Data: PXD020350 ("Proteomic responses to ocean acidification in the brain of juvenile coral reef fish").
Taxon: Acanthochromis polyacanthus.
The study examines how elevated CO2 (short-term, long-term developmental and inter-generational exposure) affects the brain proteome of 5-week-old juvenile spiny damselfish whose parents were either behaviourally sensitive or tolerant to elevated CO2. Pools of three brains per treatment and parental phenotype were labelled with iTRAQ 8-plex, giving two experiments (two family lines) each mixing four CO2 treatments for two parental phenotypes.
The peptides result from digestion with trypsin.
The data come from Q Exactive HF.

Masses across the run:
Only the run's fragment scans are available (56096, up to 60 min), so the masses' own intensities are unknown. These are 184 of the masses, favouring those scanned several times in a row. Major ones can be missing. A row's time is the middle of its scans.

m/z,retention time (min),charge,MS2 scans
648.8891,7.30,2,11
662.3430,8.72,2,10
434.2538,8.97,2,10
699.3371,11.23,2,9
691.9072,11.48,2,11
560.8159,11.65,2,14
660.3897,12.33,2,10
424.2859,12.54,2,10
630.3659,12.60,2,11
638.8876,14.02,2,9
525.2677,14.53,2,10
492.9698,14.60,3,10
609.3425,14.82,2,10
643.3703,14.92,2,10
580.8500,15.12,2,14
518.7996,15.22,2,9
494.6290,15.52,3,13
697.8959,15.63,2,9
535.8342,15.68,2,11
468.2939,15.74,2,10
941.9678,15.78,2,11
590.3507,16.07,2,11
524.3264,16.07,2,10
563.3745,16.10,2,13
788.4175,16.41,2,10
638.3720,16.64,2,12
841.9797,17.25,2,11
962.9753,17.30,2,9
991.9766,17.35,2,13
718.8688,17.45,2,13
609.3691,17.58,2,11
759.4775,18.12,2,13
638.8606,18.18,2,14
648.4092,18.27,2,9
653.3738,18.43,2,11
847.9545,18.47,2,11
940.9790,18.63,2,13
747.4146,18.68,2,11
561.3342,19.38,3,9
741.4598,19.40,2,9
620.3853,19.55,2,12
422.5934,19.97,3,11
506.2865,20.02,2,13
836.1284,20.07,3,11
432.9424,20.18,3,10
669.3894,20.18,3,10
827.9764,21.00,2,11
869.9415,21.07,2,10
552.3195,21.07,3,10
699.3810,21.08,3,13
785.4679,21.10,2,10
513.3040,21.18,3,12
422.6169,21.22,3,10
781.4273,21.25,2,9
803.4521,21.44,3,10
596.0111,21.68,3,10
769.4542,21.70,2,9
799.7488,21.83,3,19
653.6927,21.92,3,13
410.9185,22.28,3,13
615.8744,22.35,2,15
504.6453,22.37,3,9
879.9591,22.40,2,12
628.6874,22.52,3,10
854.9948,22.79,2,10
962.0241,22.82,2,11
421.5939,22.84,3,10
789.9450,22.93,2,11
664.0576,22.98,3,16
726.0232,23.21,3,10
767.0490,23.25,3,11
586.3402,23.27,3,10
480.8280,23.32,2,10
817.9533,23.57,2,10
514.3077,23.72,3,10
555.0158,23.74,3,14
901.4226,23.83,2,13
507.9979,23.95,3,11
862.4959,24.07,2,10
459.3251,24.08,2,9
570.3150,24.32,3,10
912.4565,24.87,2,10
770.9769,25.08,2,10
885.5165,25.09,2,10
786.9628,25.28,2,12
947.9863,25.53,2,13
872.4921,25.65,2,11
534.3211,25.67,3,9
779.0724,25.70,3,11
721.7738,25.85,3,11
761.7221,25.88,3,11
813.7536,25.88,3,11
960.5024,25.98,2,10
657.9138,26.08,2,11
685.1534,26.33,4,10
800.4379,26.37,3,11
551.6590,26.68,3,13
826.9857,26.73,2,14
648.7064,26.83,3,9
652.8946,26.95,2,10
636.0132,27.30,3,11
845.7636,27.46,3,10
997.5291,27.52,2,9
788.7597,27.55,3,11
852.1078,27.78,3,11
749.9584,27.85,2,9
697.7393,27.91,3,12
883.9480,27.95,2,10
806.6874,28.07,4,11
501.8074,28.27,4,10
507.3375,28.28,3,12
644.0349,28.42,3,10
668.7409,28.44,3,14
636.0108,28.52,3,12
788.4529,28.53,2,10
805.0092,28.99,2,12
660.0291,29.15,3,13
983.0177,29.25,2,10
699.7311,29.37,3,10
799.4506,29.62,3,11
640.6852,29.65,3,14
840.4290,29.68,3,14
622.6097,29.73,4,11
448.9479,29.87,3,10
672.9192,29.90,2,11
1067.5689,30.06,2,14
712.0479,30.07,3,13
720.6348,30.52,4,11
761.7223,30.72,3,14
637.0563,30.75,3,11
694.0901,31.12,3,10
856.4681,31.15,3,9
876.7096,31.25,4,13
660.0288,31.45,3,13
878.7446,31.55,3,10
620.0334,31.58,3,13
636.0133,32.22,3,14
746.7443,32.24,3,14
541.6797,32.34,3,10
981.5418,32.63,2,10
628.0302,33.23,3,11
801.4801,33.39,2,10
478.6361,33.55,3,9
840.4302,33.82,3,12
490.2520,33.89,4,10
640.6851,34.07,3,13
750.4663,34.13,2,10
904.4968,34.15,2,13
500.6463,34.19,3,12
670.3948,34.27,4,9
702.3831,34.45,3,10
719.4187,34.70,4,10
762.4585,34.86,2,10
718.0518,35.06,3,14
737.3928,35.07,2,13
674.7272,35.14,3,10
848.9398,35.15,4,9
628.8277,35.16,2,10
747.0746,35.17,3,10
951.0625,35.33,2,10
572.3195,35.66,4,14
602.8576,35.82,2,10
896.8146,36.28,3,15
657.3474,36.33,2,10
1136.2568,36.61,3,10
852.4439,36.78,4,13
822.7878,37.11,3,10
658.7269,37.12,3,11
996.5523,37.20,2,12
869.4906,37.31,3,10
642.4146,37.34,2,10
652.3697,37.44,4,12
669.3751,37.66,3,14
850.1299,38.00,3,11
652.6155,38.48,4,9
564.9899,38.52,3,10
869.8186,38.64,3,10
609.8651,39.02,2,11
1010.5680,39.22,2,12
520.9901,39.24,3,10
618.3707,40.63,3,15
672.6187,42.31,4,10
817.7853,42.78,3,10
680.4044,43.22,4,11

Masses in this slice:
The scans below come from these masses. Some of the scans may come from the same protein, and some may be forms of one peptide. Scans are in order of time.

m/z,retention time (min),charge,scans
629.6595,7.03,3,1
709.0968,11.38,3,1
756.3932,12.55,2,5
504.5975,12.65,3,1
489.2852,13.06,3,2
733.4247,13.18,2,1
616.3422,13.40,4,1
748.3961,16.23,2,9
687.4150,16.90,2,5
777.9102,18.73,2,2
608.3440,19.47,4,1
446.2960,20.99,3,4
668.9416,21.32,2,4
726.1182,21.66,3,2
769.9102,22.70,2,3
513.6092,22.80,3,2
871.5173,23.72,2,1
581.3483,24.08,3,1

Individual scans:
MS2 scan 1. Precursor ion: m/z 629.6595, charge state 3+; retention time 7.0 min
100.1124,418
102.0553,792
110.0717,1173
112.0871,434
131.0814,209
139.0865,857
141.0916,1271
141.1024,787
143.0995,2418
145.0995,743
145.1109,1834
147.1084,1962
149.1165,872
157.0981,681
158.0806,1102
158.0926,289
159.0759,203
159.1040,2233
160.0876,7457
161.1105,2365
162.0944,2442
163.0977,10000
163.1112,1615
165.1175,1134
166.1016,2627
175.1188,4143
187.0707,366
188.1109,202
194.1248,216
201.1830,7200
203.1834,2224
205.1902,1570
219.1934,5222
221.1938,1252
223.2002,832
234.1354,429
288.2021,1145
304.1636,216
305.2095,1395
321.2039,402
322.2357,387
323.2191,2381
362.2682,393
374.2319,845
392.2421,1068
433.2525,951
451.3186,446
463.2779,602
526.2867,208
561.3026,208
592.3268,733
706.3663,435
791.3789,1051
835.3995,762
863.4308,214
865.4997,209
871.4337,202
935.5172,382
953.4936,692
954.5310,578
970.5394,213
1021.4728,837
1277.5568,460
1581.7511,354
Peak annotations: imm(E) at 102.0553 | imm(R-17) at 112.0871 | y1-17 at 158.0926 | y1 at 175.1188 | y2 at 304.1636 | cleaved tag at 305.2095 | b1 at 392.2421 | y4^2+ at 433.2525 | b2 at 463.2779 | y6^2+ at 526.2867 | b3 at 592.3268 | b5 at 706.3663 | b6 at 835.3995 | y4 at 865.4997 | b8 at 1021.4728
Candidates, best first:
#1 [iTRAQ8plex]-SAEGGEADEK[iTRAQ8plex]ER isolated at M+1: 90%

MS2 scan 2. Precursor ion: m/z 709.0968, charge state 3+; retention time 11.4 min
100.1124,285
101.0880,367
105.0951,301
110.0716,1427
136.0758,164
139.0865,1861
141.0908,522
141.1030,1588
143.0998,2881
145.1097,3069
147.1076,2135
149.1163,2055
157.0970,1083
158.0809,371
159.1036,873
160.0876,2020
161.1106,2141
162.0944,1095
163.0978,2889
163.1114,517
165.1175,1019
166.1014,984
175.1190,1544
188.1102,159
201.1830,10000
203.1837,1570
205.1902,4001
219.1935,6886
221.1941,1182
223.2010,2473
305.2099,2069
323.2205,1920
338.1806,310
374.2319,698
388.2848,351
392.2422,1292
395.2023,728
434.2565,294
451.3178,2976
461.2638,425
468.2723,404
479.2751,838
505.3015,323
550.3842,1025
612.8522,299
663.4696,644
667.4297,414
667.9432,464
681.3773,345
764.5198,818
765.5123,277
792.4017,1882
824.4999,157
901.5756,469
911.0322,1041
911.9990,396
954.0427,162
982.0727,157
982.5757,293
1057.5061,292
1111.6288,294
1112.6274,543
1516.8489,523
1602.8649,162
Peak annotations: imm(H) at 110.0716 | cleaved tag at 305.2099 | b1 at 392.2422 | y1 at 451.3178 | b2-18 at 461.2638 | b2 at 479.2751 | y2 at 550.3842 | b6^2+ at 612.8522 | y3 at 663.4696 | y6^2+ at 667.4297 | b7^2+ at 681.3773 | y4 at 764.5198 | b5 at 792.4017 | y5 at 901.5756
Candidates, best first:
#1 [iTRAQ8plex]-SSPTDK[iTRAQ8plex]HTLVK[iTRAQ8plex]: 99%

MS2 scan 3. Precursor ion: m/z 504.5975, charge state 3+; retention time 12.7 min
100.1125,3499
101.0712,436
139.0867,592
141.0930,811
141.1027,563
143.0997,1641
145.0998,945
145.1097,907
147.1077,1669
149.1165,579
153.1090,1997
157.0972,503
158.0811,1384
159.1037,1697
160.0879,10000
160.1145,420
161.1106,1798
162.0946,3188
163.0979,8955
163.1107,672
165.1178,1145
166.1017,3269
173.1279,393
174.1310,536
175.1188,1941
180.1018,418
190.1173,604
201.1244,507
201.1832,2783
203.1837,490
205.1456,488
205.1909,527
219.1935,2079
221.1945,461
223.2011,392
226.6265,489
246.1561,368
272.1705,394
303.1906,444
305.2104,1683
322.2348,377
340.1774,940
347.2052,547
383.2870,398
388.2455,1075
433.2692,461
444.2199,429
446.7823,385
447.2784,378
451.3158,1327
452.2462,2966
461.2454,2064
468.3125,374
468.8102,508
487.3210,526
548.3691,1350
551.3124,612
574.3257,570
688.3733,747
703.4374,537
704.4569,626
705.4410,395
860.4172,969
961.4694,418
Peak annotations: y1 at 175.1188 | y2 at 246.1561 | cleaved tag at 305.2104 | y3 at 347.2052 | y4-17 at 444.2199 | b1 at 452.2462 | y4 at 461.2454 | b2-64 at 487.3210 | b2 at 551.3124 | y5 at 574.3257 | y6 at 688.3733 | y8 at 860.4172 | y9 at 961.4694
Candidates, best first:
#1 [iTRAQ8plex]-M[Oxidation]VTGDNINTAR: 90%

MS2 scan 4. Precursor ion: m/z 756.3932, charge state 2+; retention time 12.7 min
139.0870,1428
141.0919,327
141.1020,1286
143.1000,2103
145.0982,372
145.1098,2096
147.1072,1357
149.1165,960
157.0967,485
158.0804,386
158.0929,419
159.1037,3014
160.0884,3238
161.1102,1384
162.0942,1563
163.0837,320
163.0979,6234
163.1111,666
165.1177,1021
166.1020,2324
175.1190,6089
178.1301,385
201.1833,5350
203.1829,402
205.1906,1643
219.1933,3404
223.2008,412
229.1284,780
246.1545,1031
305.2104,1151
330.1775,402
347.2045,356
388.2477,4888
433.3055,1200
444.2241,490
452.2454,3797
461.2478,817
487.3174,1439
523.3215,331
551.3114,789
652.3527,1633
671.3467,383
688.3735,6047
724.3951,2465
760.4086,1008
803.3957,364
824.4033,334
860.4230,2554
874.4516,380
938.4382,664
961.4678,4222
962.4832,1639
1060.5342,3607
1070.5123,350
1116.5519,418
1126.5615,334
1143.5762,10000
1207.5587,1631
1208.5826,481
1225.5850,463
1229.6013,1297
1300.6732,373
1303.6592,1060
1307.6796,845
Same neutral mass as scan 3, in a different charge state and at about the same time. Shared peaks include scan 3's b2, y1, y2, y3, y4, y6, y8 and y9.
Peak annotations: y1-17 at 158.0929 | y1 at 175.1190 | y2-17 at 229.1284 | y2 at 246.1545 | cleaved tag at 305.2104 | y3-17 at 330.1775 | y3 at 347.2045 | y4-17 at 444.2241 | b1 at 452.2454 | y4 at 461.2478 | b2-64 at 487.3174 | a2 at 523.3215 | b2 at 551.3114 | b3 at 652.3527 | y6-17 at 671.3467 | y6 at 688.3735 | parent-64^2+ at 724.3951 | b5-64 at 760.4086 | y7 at 803.3957 | b5 at 824.4033 | y8 at 860.4230 | b6-64 at 874.4516 | b6 at 938.4382 | y9 at 961.4678 | y10 at 1060.5342
Candidates, best first:
#1 [iTRAQ8plex]-M[Oxidation]VTGDNINTAR: 99%

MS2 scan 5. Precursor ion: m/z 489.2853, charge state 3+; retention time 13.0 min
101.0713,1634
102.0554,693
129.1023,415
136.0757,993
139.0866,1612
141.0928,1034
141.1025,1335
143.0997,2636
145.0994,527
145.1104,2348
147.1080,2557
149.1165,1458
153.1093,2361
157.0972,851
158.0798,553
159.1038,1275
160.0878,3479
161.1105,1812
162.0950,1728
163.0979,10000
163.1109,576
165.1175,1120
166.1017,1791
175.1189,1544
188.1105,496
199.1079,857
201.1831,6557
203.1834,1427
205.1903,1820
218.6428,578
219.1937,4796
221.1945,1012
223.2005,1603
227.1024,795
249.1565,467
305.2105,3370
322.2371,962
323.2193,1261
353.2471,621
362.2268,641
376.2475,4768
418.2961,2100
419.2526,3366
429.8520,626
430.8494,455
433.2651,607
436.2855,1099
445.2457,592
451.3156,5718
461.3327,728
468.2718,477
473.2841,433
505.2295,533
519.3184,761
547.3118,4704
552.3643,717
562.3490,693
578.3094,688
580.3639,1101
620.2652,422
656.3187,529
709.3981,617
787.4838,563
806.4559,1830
Peak annotations: imm(Q) at 101.0713 | imm(E) at 102.0554 | cleaved tag at 305.2105 | b1 at 419.2526 | y1 at 451.3156 | a2 at 519.3184 | b2 at 547.3118 | y2-18 at 562.3490 | y2 at 580.3639 | y3 at 709.3981 | y4 at 806.4559
Candidates, best first:
#1 [iTRAQ8plex]-NQIPEEK[iTRAQ8plex]: 99%

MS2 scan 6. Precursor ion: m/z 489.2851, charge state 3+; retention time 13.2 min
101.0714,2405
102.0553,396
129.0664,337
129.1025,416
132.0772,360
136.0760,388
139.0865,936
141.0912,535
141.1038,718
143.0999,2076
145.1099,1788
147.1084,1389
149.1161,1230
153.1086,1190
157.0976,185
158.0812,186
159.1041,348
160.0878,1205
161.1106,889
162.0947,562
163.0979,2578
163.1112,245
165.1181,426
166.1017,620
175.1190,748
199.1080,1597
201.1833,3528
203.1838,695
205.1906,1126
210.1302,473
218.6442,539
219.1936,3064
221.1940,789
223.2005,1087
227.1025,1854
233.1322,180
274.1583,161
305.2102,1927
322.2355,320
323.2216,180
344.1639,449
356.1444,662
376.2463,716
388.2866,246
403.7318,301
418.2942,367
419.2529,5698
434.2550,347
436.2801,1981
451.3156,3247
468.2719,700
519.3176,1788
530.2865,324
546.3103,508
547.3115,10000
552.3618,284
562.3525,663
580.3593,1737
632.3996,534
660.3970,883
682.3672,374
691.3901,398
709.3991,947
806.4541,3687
Same precursor as scan 5 and at about the same time. The peaks in common include scan 5's b1, b2, y1, y2, y3 and y4.
Peak annotations: imm(Q) at 101.0714 | imm(E) at 102.0553 | cleaved tag at 305.2102 | int(PEE) at 356.1444 | y4^2+ at 403.7318 | b1 at 419.2529 | y1 at 451.3156 | a2 at 519.3176 | b2-17 at 530.2865 | b2 at 547.3115 | y2-18 at 562.3525 | y2 at 580.3593 | a3 at 632.3996 | b3 at 660.3970 | y3-18 at 691.3901 | y3 at 709.3991 | y4 at 806.4541
Candidates, best first:
#1 [iTRAQ8plex]-NQIPEEK[iTRAQ8plex]: 99%

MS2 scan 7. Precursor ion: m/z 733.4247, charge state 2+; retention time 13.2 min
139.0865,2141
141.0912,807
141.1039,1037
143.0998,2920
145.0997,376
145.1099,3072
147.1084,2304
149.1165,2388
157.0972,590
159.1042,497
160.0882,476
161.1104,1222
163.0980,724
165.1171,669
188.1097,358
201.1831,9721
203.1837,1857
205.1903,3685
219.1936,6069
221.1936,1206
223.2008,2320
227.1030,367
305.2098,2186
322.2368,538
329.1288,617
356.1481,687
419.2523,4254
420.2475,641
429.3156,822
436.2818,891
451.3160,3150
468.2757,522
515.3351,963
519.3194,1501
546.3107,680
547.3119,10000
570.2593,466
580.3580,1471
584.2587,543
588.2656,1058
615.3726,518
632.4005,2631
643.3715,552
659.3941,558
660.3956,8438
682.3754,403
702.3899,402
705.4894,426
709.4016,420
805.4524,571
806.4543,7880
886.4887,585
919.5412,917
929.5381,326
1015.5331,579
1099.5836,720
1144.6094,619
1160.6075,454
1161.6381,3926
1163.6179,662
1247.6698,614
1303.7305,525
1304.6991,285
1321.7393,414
The same neutral mass as scan 5, at another charge and at about the same time. Shared peaks include scan 5's b1, b2, y1, y2, y3 and y4.
Peak annotations: cleaved tag at 305.2098 | b1 at 419.2523 | y1 at 451.3160 | a2 at 519.3194 | b2 at 547.3119 | y2 at 580.3580 | a3 at 632.4005 | b3-17 at 643.3715 | b3 at 660.3956 | y3 at 709.4016 | y4 at 806.4543 | b5 at 886.4887 | y5 at 919.5412 | b6 at 1015.5331
Candidates, best first:
#1 [iTRAQ8plex]-NQIPEEK[iTRAQ8plex]: 99%

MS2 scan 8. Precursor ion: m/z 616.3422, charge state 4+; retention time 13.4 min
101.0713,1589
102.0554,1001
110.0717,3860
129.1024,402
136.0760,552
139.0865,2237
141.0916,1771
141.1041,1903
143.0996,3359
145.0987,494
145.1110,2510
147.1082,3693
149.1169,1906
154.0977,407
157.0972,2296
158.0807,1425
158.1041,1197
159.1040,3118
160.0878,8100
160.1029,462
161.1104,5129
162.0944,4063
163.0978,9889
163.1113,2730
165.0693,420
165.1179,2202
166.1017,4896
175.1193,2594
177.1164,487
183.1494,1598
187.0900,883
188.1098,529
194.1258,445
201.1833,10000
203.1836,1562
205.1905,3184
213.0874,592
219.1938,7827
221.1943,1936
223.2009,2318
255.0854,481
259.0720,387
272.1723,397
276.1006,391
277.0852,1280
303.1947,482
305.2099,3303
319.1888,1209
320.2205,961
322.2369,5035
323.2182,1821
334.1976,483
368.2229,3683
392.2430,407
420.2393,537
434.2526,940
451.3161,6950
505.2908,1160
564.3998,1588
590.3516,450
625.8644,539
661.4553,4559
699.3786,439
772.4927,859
Peak annotations: imm(Q) at 101.0713 | imm(E) at 102.0554 | cleaved tag at 305.2099 | y1 at 451.3161 | y2 at 564.3998 | b6^2+ at 590.3516 | b7^2+ at 625.8644 | y3 at 661.4553 | b8^2+ at 699.3786 | y4-17 at 772.4927
Candidates, best first:
#1 [iTRAQ8plex]-K[iTRAQ8plex]QDGAAAM[Oxidation]EM[Oxidation]QPLK[iTRAQ8plex]: 90%

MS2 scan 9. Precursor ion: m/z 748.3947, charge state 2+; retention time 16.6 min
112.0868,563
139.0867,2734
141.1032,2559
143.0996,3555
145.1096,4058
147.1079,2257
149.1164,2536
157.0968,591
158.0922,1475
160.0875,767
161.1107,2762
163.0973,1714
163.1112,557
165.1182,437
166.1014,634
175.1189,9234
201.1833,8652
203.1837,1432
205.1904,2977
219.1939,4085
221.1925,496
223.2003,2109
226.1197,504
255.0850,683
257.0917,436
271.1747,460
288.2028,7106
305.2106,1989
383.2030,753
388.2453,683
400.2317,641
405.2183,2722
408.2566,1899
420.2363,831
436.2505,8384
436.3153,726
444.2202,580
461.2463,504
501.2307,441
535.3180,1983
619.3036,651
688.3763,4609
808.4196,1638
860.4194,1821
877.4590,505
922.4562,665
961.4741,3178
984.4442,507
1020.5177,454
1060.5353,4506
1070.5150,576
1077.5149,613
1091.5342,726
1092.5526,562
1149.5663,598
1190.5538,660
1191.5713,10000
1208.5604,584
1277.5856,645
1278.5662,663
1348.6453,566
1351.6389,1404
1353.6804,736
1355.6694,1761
Against scan 3, this peptide measures about 16.00 Da lighter. Recurring here: that scan's y1, y4, y6, y8 and y9. Moved by the same mass: scan 3's b1 to 436.2505, b2 to 535.3180.
Peak annotations: imm(R-17) at 112.0868 | y1-17 at 158.0922 | y1 at 175.1189 | cleaved tag at 305.2106 | a1 at 408.2566 | b1 at 436.2505 | y4-17 at 444.2202 | y4 at 461.2463 | b2 at 535.3180 | y6 at 688.3763 | b5 at 808.4196 | y8 at 860.4194 | b6 at 922.4562 | y9 at 961.4741 | y10 at 1060.5353 | b8 at 1149.5663
Candidates, best first:
#1 [iTRAQ8plex]-MVTGDNINTAR: 99%

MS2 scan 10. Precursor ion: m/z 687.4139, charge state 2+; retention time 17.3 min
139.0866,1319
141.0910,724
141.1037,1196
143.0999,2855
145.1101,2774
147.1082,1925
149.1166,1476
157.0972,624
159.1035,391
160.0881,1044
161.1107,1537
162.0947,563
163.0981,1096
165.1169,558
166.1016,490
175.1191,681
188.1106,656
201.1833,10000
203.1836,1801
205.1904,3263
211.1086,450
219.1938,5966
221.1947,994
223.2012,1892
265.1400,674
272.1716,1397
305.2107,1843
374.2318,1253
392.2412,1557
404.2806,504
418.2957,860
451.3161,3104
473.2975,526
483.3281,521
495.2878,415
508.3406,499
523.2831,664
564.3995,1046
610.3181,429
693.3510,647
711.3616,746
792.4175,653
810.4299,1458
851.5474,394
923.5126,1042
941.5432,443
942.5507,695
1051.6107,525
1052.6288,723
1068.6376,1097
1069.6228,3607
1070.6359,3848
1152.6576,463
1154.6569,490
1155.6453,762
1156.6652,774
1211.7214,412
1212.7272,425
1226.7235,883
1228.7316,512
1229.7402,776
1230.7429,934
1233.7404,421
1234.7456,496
Peak annotations: cleaved tag at 305.2107 | b1 at 392.2412 | y1 at 451.3161 | a2 at 495.2878 | b2 at 523.2831 | y2 at 564.3995 | b3 at 610.3181 | b4-18 at 693.3510 | b4 at 711.3616 | b5-18 at 792.4175 | b5 at 810.4299 | y5 at 851.5474 | b6 at 923.5126
Candidates, best first:
#1 [iTRAQ8plex]-SMSTVIK[iTRAQ8plex]: 45%
#2 [iTRAQ8plex]-SMSTVLK[iTRAQ8plex]: 45%

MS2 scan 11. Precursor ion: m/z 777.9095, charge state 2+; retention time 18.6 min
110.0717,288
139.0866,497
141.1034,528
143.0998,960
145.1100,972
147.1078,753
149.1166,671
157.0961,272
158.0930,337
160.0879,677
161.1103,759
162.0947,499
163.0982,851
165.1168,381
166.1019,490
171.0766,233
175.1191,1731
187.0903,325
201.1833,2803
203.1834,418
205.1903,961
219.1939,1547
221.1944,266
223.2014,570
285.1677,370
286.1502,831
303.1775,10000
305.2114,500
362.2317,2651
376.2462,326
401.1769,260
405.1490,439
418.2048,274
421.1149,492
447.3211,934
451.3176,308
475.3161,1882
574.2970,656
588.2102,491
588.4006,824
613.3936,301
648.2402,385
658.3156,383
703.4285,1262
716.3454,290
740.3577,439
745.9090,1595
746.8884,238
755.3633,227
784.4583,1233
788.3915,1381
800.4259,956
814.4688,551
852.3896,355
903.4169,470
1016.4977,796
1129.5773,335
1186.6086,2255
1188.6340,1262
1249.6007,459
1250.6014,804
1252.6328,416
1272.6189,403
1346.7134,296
Peak annotations: y1-17 at 158.0930 | y1 at 175.1191 | y2-18 at 285.1677 | y2-17 at 286.1502 | y2 at 303.1775 | cleaved tag at 305.2114 | b1 at 362.2317 | y3-17 at 401.1769 | y3 at 418.2048 | a2 at 447.3211 | b2 at 475.3161 | b3 at 588.4006 | b4 at 703.4285 | parent-64^2+ at 745.9090 | y7-64 at 788.3915 | y7 at 852.3896 | y8-64 at 903.4169 | y9-64 at 1016.4977 | y10-64 at 1129.5773 | b9-64 at 1188.6340 | b9 at 1252.6328
Candidates, best first:
#1 [iTRAQ8plex]-GIIDSTM[Oxidation]VDQR: 99%

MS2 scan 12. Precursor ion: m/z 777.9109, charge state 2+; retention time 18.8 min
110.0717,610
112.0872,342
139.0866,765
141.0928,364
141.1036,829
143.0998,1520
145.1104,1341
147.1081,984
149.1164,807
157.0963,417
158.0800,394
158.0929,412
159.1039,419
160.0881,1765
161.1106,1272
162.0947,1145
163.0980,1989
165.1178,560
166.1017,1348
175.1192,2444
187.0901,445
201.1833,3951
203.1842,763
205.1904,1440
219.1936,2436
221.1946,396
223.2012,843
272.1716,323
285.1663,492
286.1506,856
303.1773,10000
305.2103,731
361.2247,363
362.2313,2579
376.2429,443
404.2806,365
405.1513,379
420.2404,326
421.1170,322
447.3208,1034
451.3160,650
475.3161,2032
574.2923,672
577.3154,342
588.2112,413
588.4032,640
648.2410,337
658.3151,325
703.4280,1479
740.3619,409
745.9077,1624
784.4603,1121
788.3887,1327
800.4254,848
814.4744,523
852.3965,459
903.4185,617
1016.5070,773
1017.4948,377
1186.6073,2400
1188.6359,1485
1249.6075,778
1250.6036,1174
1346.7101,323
Same precursor as scan 11 and at about the same time. Shared peaks include scan 11's b1, b2, b3, b4, y1, y2 and y7.
Peak annotations: imm(R-17) at 112.0872 | y1-17 at 158.0929 | y1 at 175.1192 | y2-18 at 285.1663 | y2-17 at 286.1506 | y2 at 303.1773 | cleaved tag at 305.2103 | b1 at 362.2313 | a2 at 447.3208 | b2 at 475.3161 | b3 at 588.4032 | b4 at 703.4280 | parent-64^2+ at 745.9077 | y7-64 at 788.3887 | y7 at 852.3965 | y8-64 at 903.4185 | y9-64 at 1016.5070 | b9-64 at 1188.6359
Candidates, best first:
#1 [iTRAQ8plex]-GIIDSTM[Oxidation]VDQR: 99%

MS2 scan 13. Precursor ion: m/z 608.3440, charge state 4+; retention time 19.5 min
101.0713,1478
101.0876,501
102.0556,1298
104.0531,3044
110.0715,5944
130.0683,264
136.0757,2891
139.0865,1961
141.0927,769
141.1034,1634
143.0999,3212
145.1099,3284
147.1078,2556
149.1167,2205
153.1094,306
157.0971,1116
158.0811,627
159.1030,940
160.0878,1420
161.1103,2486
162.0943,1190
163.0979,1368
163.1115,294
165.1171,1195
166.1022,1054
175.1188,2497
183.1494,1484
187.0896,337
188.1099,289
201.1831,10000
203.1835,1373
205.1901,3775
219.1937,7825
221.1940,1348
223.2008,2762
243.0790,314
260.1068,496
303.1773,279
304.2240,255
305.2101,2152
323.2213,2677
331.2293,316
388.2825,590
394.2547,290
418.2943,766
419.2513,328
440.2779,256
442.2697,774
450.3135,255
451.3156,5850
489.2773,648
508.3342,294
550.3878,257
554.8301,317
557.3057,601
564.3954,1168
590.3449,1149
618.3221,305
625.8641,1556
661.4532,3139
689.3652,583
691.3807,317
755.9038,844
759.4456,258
Compared with scan 8, this peptide measures about 31.99 Da lighter. The peaks in common include that scan's b6^2+, b7^2+, y1, y2 and y3.
Peak annotations: imm(Q) at 101.0713 | imm(E) at 102.0556 | imm(M) at 104.0531 | cleaved tag at 305.2101 | y3^2+ at 331.2293 | y1 at 451.3156 | b5^2+ at 554.8301 | y2 at 564.3954 | b6^2+ at 590.3449 | b7^2+ at 625.8641 | y3 at 661.4532 | b8^2+ at 691.3807 | b9^2+ at 755.9038
Candidates, best first:
#1 [iTRAQ8plex]-K[iTRAQ8plex]QDGAAAMEMQPLK[iTRAQ8plex]: 99%

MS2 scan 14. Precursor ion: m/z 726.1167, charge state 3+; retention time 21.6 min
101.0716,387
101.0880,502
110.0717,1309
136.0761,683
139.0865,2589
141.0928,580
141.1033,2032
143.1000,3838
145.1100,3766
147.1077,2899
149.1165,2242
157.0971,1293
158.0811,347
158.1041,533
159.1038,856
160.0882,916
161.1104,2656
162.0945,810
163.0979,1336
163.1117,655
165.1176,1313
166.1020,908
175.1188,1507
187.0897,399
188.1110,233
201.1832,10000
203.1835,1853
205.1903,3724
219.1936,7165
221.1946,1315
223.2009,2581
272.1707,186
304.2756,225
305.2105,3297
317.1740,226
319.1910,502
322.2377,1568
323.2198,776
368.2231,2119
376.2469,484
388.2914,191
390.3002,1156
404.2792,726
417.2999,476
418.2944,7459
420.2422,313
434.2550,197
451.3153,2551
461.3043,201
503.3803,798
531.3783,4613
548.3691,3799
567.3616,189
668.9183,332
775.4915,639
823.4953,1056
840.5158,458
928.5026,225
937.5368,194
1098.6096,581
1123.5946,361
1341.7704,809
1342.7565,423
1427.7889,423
Peak annotations: cleaved tag at 305.2105 | a1 at 390.3002 | b1 at 418.2944 | y1 at 451.3153 | a2 at 503.3803 | b2 at 531.3783 | y2 at 548.3691 | y7^2+ at 668.9183 | y5 at 775.4915 | y10^2+ at 823.4953 | b5 at 840.5158 | int(PPDK[iTRAQ8plex]EG) at 928.5026
Candidates, best first:
#1 [iTRAQ8plex]-ILPPDK[iTRAQ8plex]EGGLPK[iTRAQ8plex]: 99%

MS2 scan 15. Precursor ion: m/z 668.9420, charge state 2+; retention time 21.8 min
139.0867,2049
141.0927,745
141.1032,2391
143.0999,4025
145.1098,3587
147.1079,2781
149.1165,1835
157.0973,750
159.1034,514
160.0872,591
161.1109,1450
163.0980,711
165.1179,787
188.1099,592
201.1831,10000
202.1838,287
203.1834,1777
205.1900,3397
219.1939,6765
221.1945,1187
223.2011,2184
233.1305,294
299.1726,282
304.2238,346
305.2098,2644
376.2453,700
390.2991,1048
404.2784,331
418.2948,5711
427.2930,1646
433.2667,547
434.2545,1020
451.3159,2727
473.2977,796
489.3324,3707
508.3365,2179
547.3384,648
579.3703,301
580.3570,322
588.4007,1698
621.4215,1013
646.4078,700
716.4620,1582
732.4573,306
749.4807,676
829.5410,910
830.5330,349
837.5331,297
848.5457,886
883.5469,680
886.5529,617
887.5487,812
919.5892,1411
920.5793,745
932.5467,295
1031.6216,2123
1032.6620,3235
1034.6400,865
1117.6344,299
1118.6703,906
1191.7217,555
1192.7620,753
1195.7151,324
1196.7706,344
Peak annotations: int(AVQ) at 299.1726 | cleaved tag at 305.2098 | a1 at 390.2991 | b1 at 418.2948 | y1 at 451.3159 | b2 at 489.3324 | y2 at 508.3365 | b3 at 588.4007 | y3 at 621.4215 | b4 at 716.4620 | y4-17 at 732.4573 | y4 at 749.4807 | b5 at 829.5410 | y5 at 848.5457 | b6 at 886.5529 | y6 at 919.5892
Candidates, best first:
#1 [iTRAQ8plex]-LAVQIGK[iTRAQ8plex]: 99%

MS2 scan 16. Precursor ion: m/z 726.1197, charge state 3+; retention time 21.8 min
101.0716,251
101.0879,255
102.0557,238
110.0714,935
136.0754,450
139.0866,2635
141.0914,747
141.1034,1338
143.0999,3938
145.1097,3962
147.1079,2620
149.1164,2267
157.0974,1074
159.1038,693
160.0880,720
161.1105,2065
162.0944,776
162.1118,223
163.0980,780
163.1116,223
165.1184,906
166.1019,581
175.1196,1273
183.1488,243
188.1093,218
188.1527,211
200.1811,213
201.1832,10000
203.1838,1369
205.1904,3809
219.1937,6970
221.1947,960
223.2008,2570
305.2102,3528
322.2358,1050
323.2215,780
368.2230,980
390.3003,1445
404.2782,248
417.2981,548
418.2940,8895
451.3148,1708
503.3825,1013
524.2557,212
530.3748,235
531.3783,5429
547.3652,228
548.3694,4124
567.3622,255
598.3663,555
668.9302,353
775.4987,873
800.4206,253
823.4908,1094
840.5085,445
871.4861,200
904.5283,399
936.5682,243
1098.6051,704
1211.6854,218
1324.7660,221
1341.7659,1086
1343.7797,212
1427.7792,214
Same precursor as scan 14 and at about the same time. The peaks in common include that scan's b1, b2, b5, y1, y2, y5, y7^2+ and y10^2+.
Peak annotations: imm(E) at 102.0557 | cleaved tag at 305.2102 | a1 at 390.3003 | b1 at 418.2940 | y1 at 451.3148 | a2 at 503.3825 | b2 at 531.3783 | y2 at 548.3694 | y7^2+ at 668.9302 | y5 at 775.4987 | y10^2+ at 823.4908 | b5 at 840.5085 | y6 at 904.5283
Candidates, best first:
#1 [iTRAQ8plex]-ILPPDK[iTRAQ8plex]EGGLPK[iTRAQ8plex]: 99%

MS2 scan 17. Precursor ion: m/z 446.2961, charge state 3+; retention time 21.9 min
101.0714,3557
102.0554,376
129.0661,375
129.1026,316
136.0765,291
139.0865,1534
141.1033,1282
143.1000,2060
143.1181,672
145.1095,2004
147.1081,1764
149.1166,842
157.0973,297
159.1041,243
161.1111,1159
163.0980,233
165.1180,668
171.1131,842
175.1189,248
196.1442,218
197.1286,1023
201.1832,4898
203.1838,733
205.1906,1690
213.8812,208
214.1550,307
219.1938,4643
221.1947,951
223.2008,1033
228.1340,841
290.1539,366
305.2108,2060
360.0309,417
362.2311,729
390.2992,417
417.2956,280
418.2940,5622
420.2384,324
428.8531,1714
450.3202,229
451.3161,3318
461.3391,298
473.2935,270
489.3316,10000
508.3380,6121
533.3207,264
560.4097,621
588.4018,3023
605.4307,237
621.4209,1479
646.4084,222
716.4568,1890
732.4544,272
The same neutral mass as scan 15, in a different charge state and at about the same time. Shared peaks include that scan's b1, b2, b3, b4, y1, y2 and y3.
Peak annotations: imm(Q) at 101.0714 | int(AV-28) at 143.1181 | int(AV) at 171.1131 | int(VQ) at 228.1340 | cleaved tag at 305.2108 | a1 at 390.2992 | b1 at 418.2940 | y1 at 451.3161 | a2 at 461.3391 | b2 at 489.3316 | y2 at 508.3380 | a3 at 560.4097 | b3 at 588.4018 | y3 at 621.4209 | b4 at 716.4568 | y4-17 at 732.4544
Candidates, best first:
#1 [iTRAQ8plex]-LAVQIGK[iTRAQ8plex]: 99%

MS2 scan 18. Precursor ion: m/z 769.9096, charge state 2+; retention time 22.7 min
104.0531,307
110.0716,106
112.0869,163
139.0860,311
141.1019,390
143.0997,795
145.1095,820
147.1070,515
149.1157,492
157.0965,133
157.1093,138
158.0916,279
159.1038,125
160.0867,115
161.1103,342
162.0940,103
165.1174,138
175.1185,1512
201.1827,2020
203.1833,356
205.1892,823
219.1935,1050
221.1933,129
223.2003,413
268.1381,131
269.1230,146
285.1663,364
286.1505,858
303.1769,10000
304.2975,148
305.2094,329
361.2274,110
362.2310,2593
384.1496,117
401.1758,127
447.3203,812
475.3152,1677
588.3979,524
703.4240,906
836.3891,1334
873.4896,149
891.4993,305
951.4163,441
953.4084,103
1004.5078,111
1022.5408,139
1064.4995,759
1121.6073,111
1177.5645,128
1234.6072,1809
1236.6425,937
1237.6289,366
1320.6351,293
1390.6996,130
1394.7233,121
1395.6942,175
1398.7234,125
Compared with scan 11, the neutral mass is about 16.00 Da lighter. Shared peaks include scan 11's b1, b2, b3, b4, y1 and y2. Moved by the same mass: that scan's b9 to 1236.6425, y7 to 836.3891.
Peak annotations: imm(M) at 104.0531 | imm(R-17) at 112.0869 | y1-18 at 157.1093 | y1-17 at 158.0916 | y1 at 175.1185 | y2-18 at 285.1663 | y2-17 at 286.1505 | y2 at 303.1769 | cleaved tag at 305.2094 | b1 at 362.2310 | y3-17 at 401.1758 | a2 at 447.3203 | b2 at 475.3152 | b3 at 588.3979 | b4 at 703.4240 | y7 at 836.3891 | b6-18 at 873.4896 | b6 at 891.4993 | y8 at 951.4163 | b7 at 1022.5408 | y9 at 1064.4995 | b8 at 1121.6073 | y10 at 1177.5645 | b9 at 1236.6425
Candidates, best first:
#1 [iTRAQ8plex]-GIIDSTMVDQR: 99%

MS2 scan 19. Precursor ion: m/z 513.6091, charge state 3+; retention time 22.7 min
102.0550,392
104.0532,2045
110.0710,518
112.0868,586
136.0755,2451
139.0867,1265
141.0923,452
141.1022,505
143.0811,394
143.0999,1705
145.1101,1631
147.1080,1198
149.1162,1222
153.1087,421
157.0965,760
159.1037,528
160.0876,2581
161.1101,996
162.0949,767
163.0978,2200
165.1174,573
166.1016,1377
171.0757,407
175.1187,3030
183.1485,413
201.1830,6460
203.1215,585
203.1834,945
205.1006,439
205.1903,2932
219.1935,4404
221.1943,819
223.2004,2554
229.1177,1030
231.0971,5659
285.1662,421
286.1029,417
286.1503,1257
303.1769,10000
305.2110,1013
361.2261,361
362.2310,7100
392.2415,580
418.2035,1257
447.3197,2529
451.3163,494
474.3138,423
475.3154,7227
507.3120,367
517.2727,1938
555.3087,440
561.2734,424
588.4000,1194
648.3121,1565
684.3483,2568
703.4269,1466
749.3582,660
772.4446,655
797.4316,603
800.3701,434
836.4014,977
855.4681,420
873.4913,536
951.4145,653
The same neutral mass as scan 18, at another charge and at about the same time. Shared peaks include scan 18's b1, b2, b3, b4, y1, y2 and y8.
Peak annotations: imm(M) at 104.0532 | imm(R-17) at 112.0868 | y1 at 175.1187 | int(ID) at 229.1177 | y2-18 at 285.1662 | y2-17 at 286.1503 | y2 at 303.1769 | cleaved tag at 305.2110 | b1 at 362.2310 | y3 at 418.2035 | a2 at 447.3197 | b2 at 475.3154 | y4 at 517.2727 | b3 at 588.4000 | y5 at 648.3121 | b4 at 703.4269 | y6 at 749.3582 | b5-18 at 772.4446 | b6-18 at 873.4913 | y8 at 951.4145
Candidates, best first:
#1 [iTRAQ8plex]-GIIDSTMVDQR: 99%

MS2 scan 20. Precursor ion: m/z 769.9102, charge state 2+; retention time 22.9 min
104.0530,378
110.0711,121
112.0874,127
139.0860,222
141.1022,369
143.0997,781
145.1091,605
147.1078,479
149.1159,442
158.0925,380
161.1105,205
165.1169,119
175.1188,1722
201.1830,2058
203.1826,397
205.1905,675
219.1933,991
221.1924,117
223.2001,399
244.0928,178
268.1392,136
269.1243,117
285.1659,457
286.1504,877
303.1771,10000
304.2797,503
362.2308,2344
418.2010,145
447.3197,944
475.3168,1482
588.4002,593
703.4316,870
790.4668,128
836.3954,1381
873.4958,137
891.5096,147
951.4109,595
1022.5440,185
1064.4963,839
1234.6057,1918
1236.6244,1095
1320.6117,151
The same neutral mass as scan 19, in a different charge state and at about the same time. Recurring here: that scan's b1, b2, b3, b4, y1, y2, y3 and y8.
Peak annotations: imm(M) at 104.0530 | imm(R-17) at 112.0874 | y1-17 at 158.0925 | y1 at 175.1188 | int(DQ) at 244.0928 | y2-18 at 285.1659 | y2-17 at 286.1504 | y2 at 303.1771 | b1 at 362.2308 | y3 at 418.2010 | a2 at 447.3197 | b2 at 475.3168 | b3 at 588.4002 | b4 at 703.4316 | b5 at 790.4668 | y7 at 836.3954 | b6-18 at 873.4958 | b6 at 891.5096 | y8 at 951.4109 | b7 at 1022.5440 | y9 at 1064.4963 | b9 at 1236.6244
Candidates, best first:
#1 [iTRAQ8plex]-GIIDSTMVDQR: 99%

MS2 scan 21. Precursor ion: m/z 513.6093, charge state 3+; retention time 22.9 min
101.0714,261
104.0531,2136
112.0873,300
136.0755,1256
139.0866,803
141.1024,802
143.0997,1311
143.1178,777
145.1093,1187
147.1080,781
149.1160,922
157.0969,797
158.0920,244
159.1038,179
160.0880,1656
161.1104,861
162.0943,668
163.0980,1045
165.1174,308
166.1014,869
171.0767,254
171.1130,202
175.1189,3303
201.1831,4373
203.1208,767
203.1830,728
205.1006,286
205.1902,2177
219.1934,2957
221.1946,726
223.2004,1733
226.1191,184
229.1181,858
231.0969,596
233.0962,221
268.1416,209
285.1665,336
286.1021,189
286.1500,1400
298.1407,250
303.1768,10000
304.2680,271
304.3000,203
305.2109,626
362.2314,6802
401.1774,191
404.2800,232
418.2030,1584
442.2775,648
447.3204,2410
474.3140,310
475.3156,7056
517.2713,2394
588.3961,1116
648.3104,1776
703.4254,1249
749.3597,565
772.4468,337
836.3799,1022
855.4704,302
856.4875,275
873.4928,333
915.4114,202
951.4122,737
Same neutral mass as scan 20, in a different charge state and at about the same time. Shared peaks include that scan's b2, b3, b4, y1, y2, y3, y7 and y8.
Peak annotations: imm(Q) at 101.0714 | imm(M) at 104.0531 | imm(R-17) at 112.0873 | y1-17 at 158.0920 | y1 at 175.1189 | int(TM-28) at 205.1006 | int(ID) at 229.1181 | int(TM) at 233.0962 | y2-18 at 285.1665 | y2-17 at 286.1500 | y2 at 303.1768 | cleaved tag at 305.2109 | b1 at 362.2314 | y3-17 at 401.1774 | y3 at 418.2030 | a2 at 447.3204 | b2 at 475.3156 | y4 at 517.2713 | b3 at 588.3961 | y5 at 648.3104 | b4 at 703.4254 | y6 at 749.3597 | b5-18 at 772.4468 | y7 at 836.3799 | b6-18 at 873.4928 | y8 at 951.4122
Candidates, best first:
#1 [iTRAQ8plex]-GIIDSTMVDQR: 99%

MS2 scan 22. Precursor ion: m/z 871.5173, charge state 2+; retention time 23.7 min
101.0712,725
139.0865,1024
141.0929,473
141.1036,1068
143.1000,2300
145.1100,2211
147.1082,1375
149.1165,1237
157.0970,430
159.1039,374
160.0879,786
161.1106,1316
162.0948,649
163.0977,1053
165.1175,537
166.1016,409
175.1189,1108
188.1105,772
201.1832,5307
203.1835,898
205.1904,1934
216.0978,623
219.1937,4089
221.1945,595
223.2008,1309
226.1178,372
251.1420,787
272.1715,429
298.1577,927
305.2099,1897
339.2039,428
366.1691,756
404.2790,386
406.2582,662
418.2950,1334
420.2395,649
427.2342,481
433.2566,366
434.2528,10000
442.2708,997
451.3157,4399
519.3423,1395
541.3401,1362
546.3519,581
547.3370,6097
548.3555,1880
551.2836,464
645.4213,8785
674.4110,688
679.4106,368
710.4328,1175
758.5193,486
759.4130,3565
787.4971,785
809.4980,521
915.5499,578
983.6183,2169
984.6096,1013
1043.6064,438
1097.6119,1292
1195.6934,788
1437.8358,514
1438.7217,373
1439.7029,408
Peak annotations: int(PGA) at 226.1178 | cleaved tag at 305.2099 | int(PGAL) at 339.2039 | a1 at 406.2582 | b1 at 434.2528 | y1 at 451.3157 | a2 at 519.3423 | b2 at 547.3370 | int(PDPGAL) at 551.2836 | y3 at 645.4213 | b4 at 759.4130 | y7 at 983.6183 | b8 at 1097.6119 | y9 at 1195.6934
Candidates, best first:
#1 [iTRAQ8plex]-EIPDPGALPPK[iTRAQ8plex]: 99%

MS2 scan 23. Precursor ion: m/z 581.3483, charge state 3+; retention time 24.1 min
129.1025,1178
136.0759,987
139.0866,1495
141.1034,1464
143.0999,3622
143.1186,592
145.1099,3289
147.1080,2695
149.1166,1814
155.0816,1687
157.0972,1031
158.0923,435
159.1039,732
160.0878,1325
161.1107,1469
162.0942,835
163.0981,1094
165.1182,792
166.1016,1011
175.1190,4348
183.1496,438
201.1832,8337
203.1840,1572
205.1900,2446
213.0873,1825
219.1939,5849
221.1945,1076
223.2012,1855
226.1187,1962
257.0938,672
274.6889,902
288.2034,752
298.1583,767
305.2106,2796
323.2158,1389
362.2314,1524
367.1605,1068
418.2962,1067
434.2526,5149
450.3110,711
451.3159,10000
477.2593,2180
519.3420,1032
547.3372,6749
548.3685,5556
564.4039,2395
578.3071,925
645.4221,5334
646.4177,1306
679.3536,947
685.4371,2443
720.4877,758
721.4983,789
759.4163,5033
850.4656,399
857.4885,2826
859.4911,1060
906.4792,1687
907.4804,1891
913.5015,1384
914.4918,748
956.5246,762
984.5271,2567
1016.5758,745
Same neutral mass as scan 22, in a different charge state and at about the same time. The peaks in common include that scan's b1, b2, b4, y1 and y3.
Peak annotations: int(PGA) at 226.1187 | y2^2+ at 274.6889 | cleaved tag at 305.2106 | y3^2+ at 323.2158 | int(PDPG) at 367.1605 | b1 at 434.2526 | y1 at 451.3159 | a2 at 519.3420 | b2 at 547.3372 | y2 at 548.3685 | y3 at 645.4221 | b4 at 759.4163 | b7 at 984.5271
Candidates, best first:
#1 [iTRAQ8plex]-EIPDPGALPPK[iTRAQ8plex]: 99%

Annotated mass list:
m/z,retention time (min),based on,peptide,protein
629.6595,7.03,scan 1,[iTRAQ8plex]-SAEGGEADEK[iTRAQ8plex]ER isolated at M+1,Calcium-transporting ATPase (A0A3Q1EMA1)
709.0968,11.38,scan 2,[iTRAQ8plex]-SSPTDK[iTRAQ8plex]HTLVK[iTRAQ8plex],Calcium-transporting ATPase (A0A3Q1EMA1)
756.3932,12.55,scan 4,[iTRAQ8plex]-M[Oxidation]VTGDNINTAR,Calcium-transporting ATPase (A0A3Q1EMA1)
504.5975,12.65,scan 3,[iTRAQ8plex]-M[Oxidation]VTGDNINTAR,Calcium-transporting ATPase (A0A3Q1EMA1)
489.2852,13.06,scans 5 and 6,[iTRAQ8plex]-NQIPEEK[iTRAQ8plex],Calcium-transporting ATPase (A0A3Q1EMA1)
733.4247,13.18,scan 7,[iTRAQ8plex]-NQIPEEK[iTRAQ8plex],Calcium-transporting ATPase (A0A3Q1EMA1)
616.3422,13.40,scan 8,[iTRAQ8plex]-K[iTRAQ8plex]QDGAAAM[Oxidation]EM[Oxidation]QPLK[iTRAQ8plex],Calcium-transporting ATPase (A0A3Q1EMA1)
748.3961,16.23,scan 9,[iTRAQ8plex]-MVTGDNINTAR,Calcium-transporting ATPase (A0A3Q1EMA1)
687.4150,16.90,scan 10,[iTRAQ8plex]-SMSTVIK[iTRAQ8plex] (I or L uncertain),Calcium-transporting ATPase (A0A3Q1EMA1)
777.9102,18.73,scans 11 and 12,[iTRAQ8plex]-GIIDSTM[Oxidation]VDQR,Calcium-transporting ATPase (A0A3Q1EMA1)
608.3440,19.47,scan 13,[iTRAQ8plex]-K[iTRAQ8plex]QDGAAAMEMQPLK[iTRAQ8plex],Calcium-transporting ATPase (A0A3Q1EMA1)
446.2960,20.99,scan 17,[iTRAQ8plex]-LAVQIGK[iTRAQ8plex],Calcium-transporting ATPase (A0A3Q1EMA1)
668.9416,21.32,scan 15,[iTRAQ8plex]-LAVQIGK[iTRAQ8plex],Calcium-transporting ATPase (A0A3Q1EMA1)
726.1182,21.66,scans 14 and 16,[iTRAQ8plex]-ILPPDK[iTRAQ8plex]EGGLPK[iTRAQ8plex],Calcium-transporting ATPase (A0A3Q1EMA1)
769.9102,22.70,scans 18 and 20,[iTRAQ8plex]-GIIDSTMVDQR,Calcium-transporting ATPase (A0A3Q1EMA1)
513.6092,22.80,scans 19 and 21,[iTRAQ8plex]-GIIDSTMVDQR,Calcium-transporting ATPase (A0A3Q1EMA1)
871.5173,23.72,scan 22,[iTRAQ8plex]-EIPDPGALPPK[iTRAQ8plex],Calcium-transporting ATPase (A0A3Q1EMA1)
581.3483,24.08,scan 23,[iTRAQ8plex]-EIPDPGALPPK[iTRAQ8plex],Calcium-transporting ATPase (A0A3Q1EMA1)

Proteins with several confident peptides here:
- Scans 1, 2, 3, 4, 5, 6, 7, 8, 9, 10, 11, 12, 13, 14, 15, 16, 17, 18, 19, 20, 21, 22 and 23: 10 peptides of Calcium-transporting ATPase (A0A3Q1EMA1). These scans cover residues 362-387, 407-413, 537-547, 566-577, 603-609, 622-628, 743-753 and 805-826 of its 1257 residues.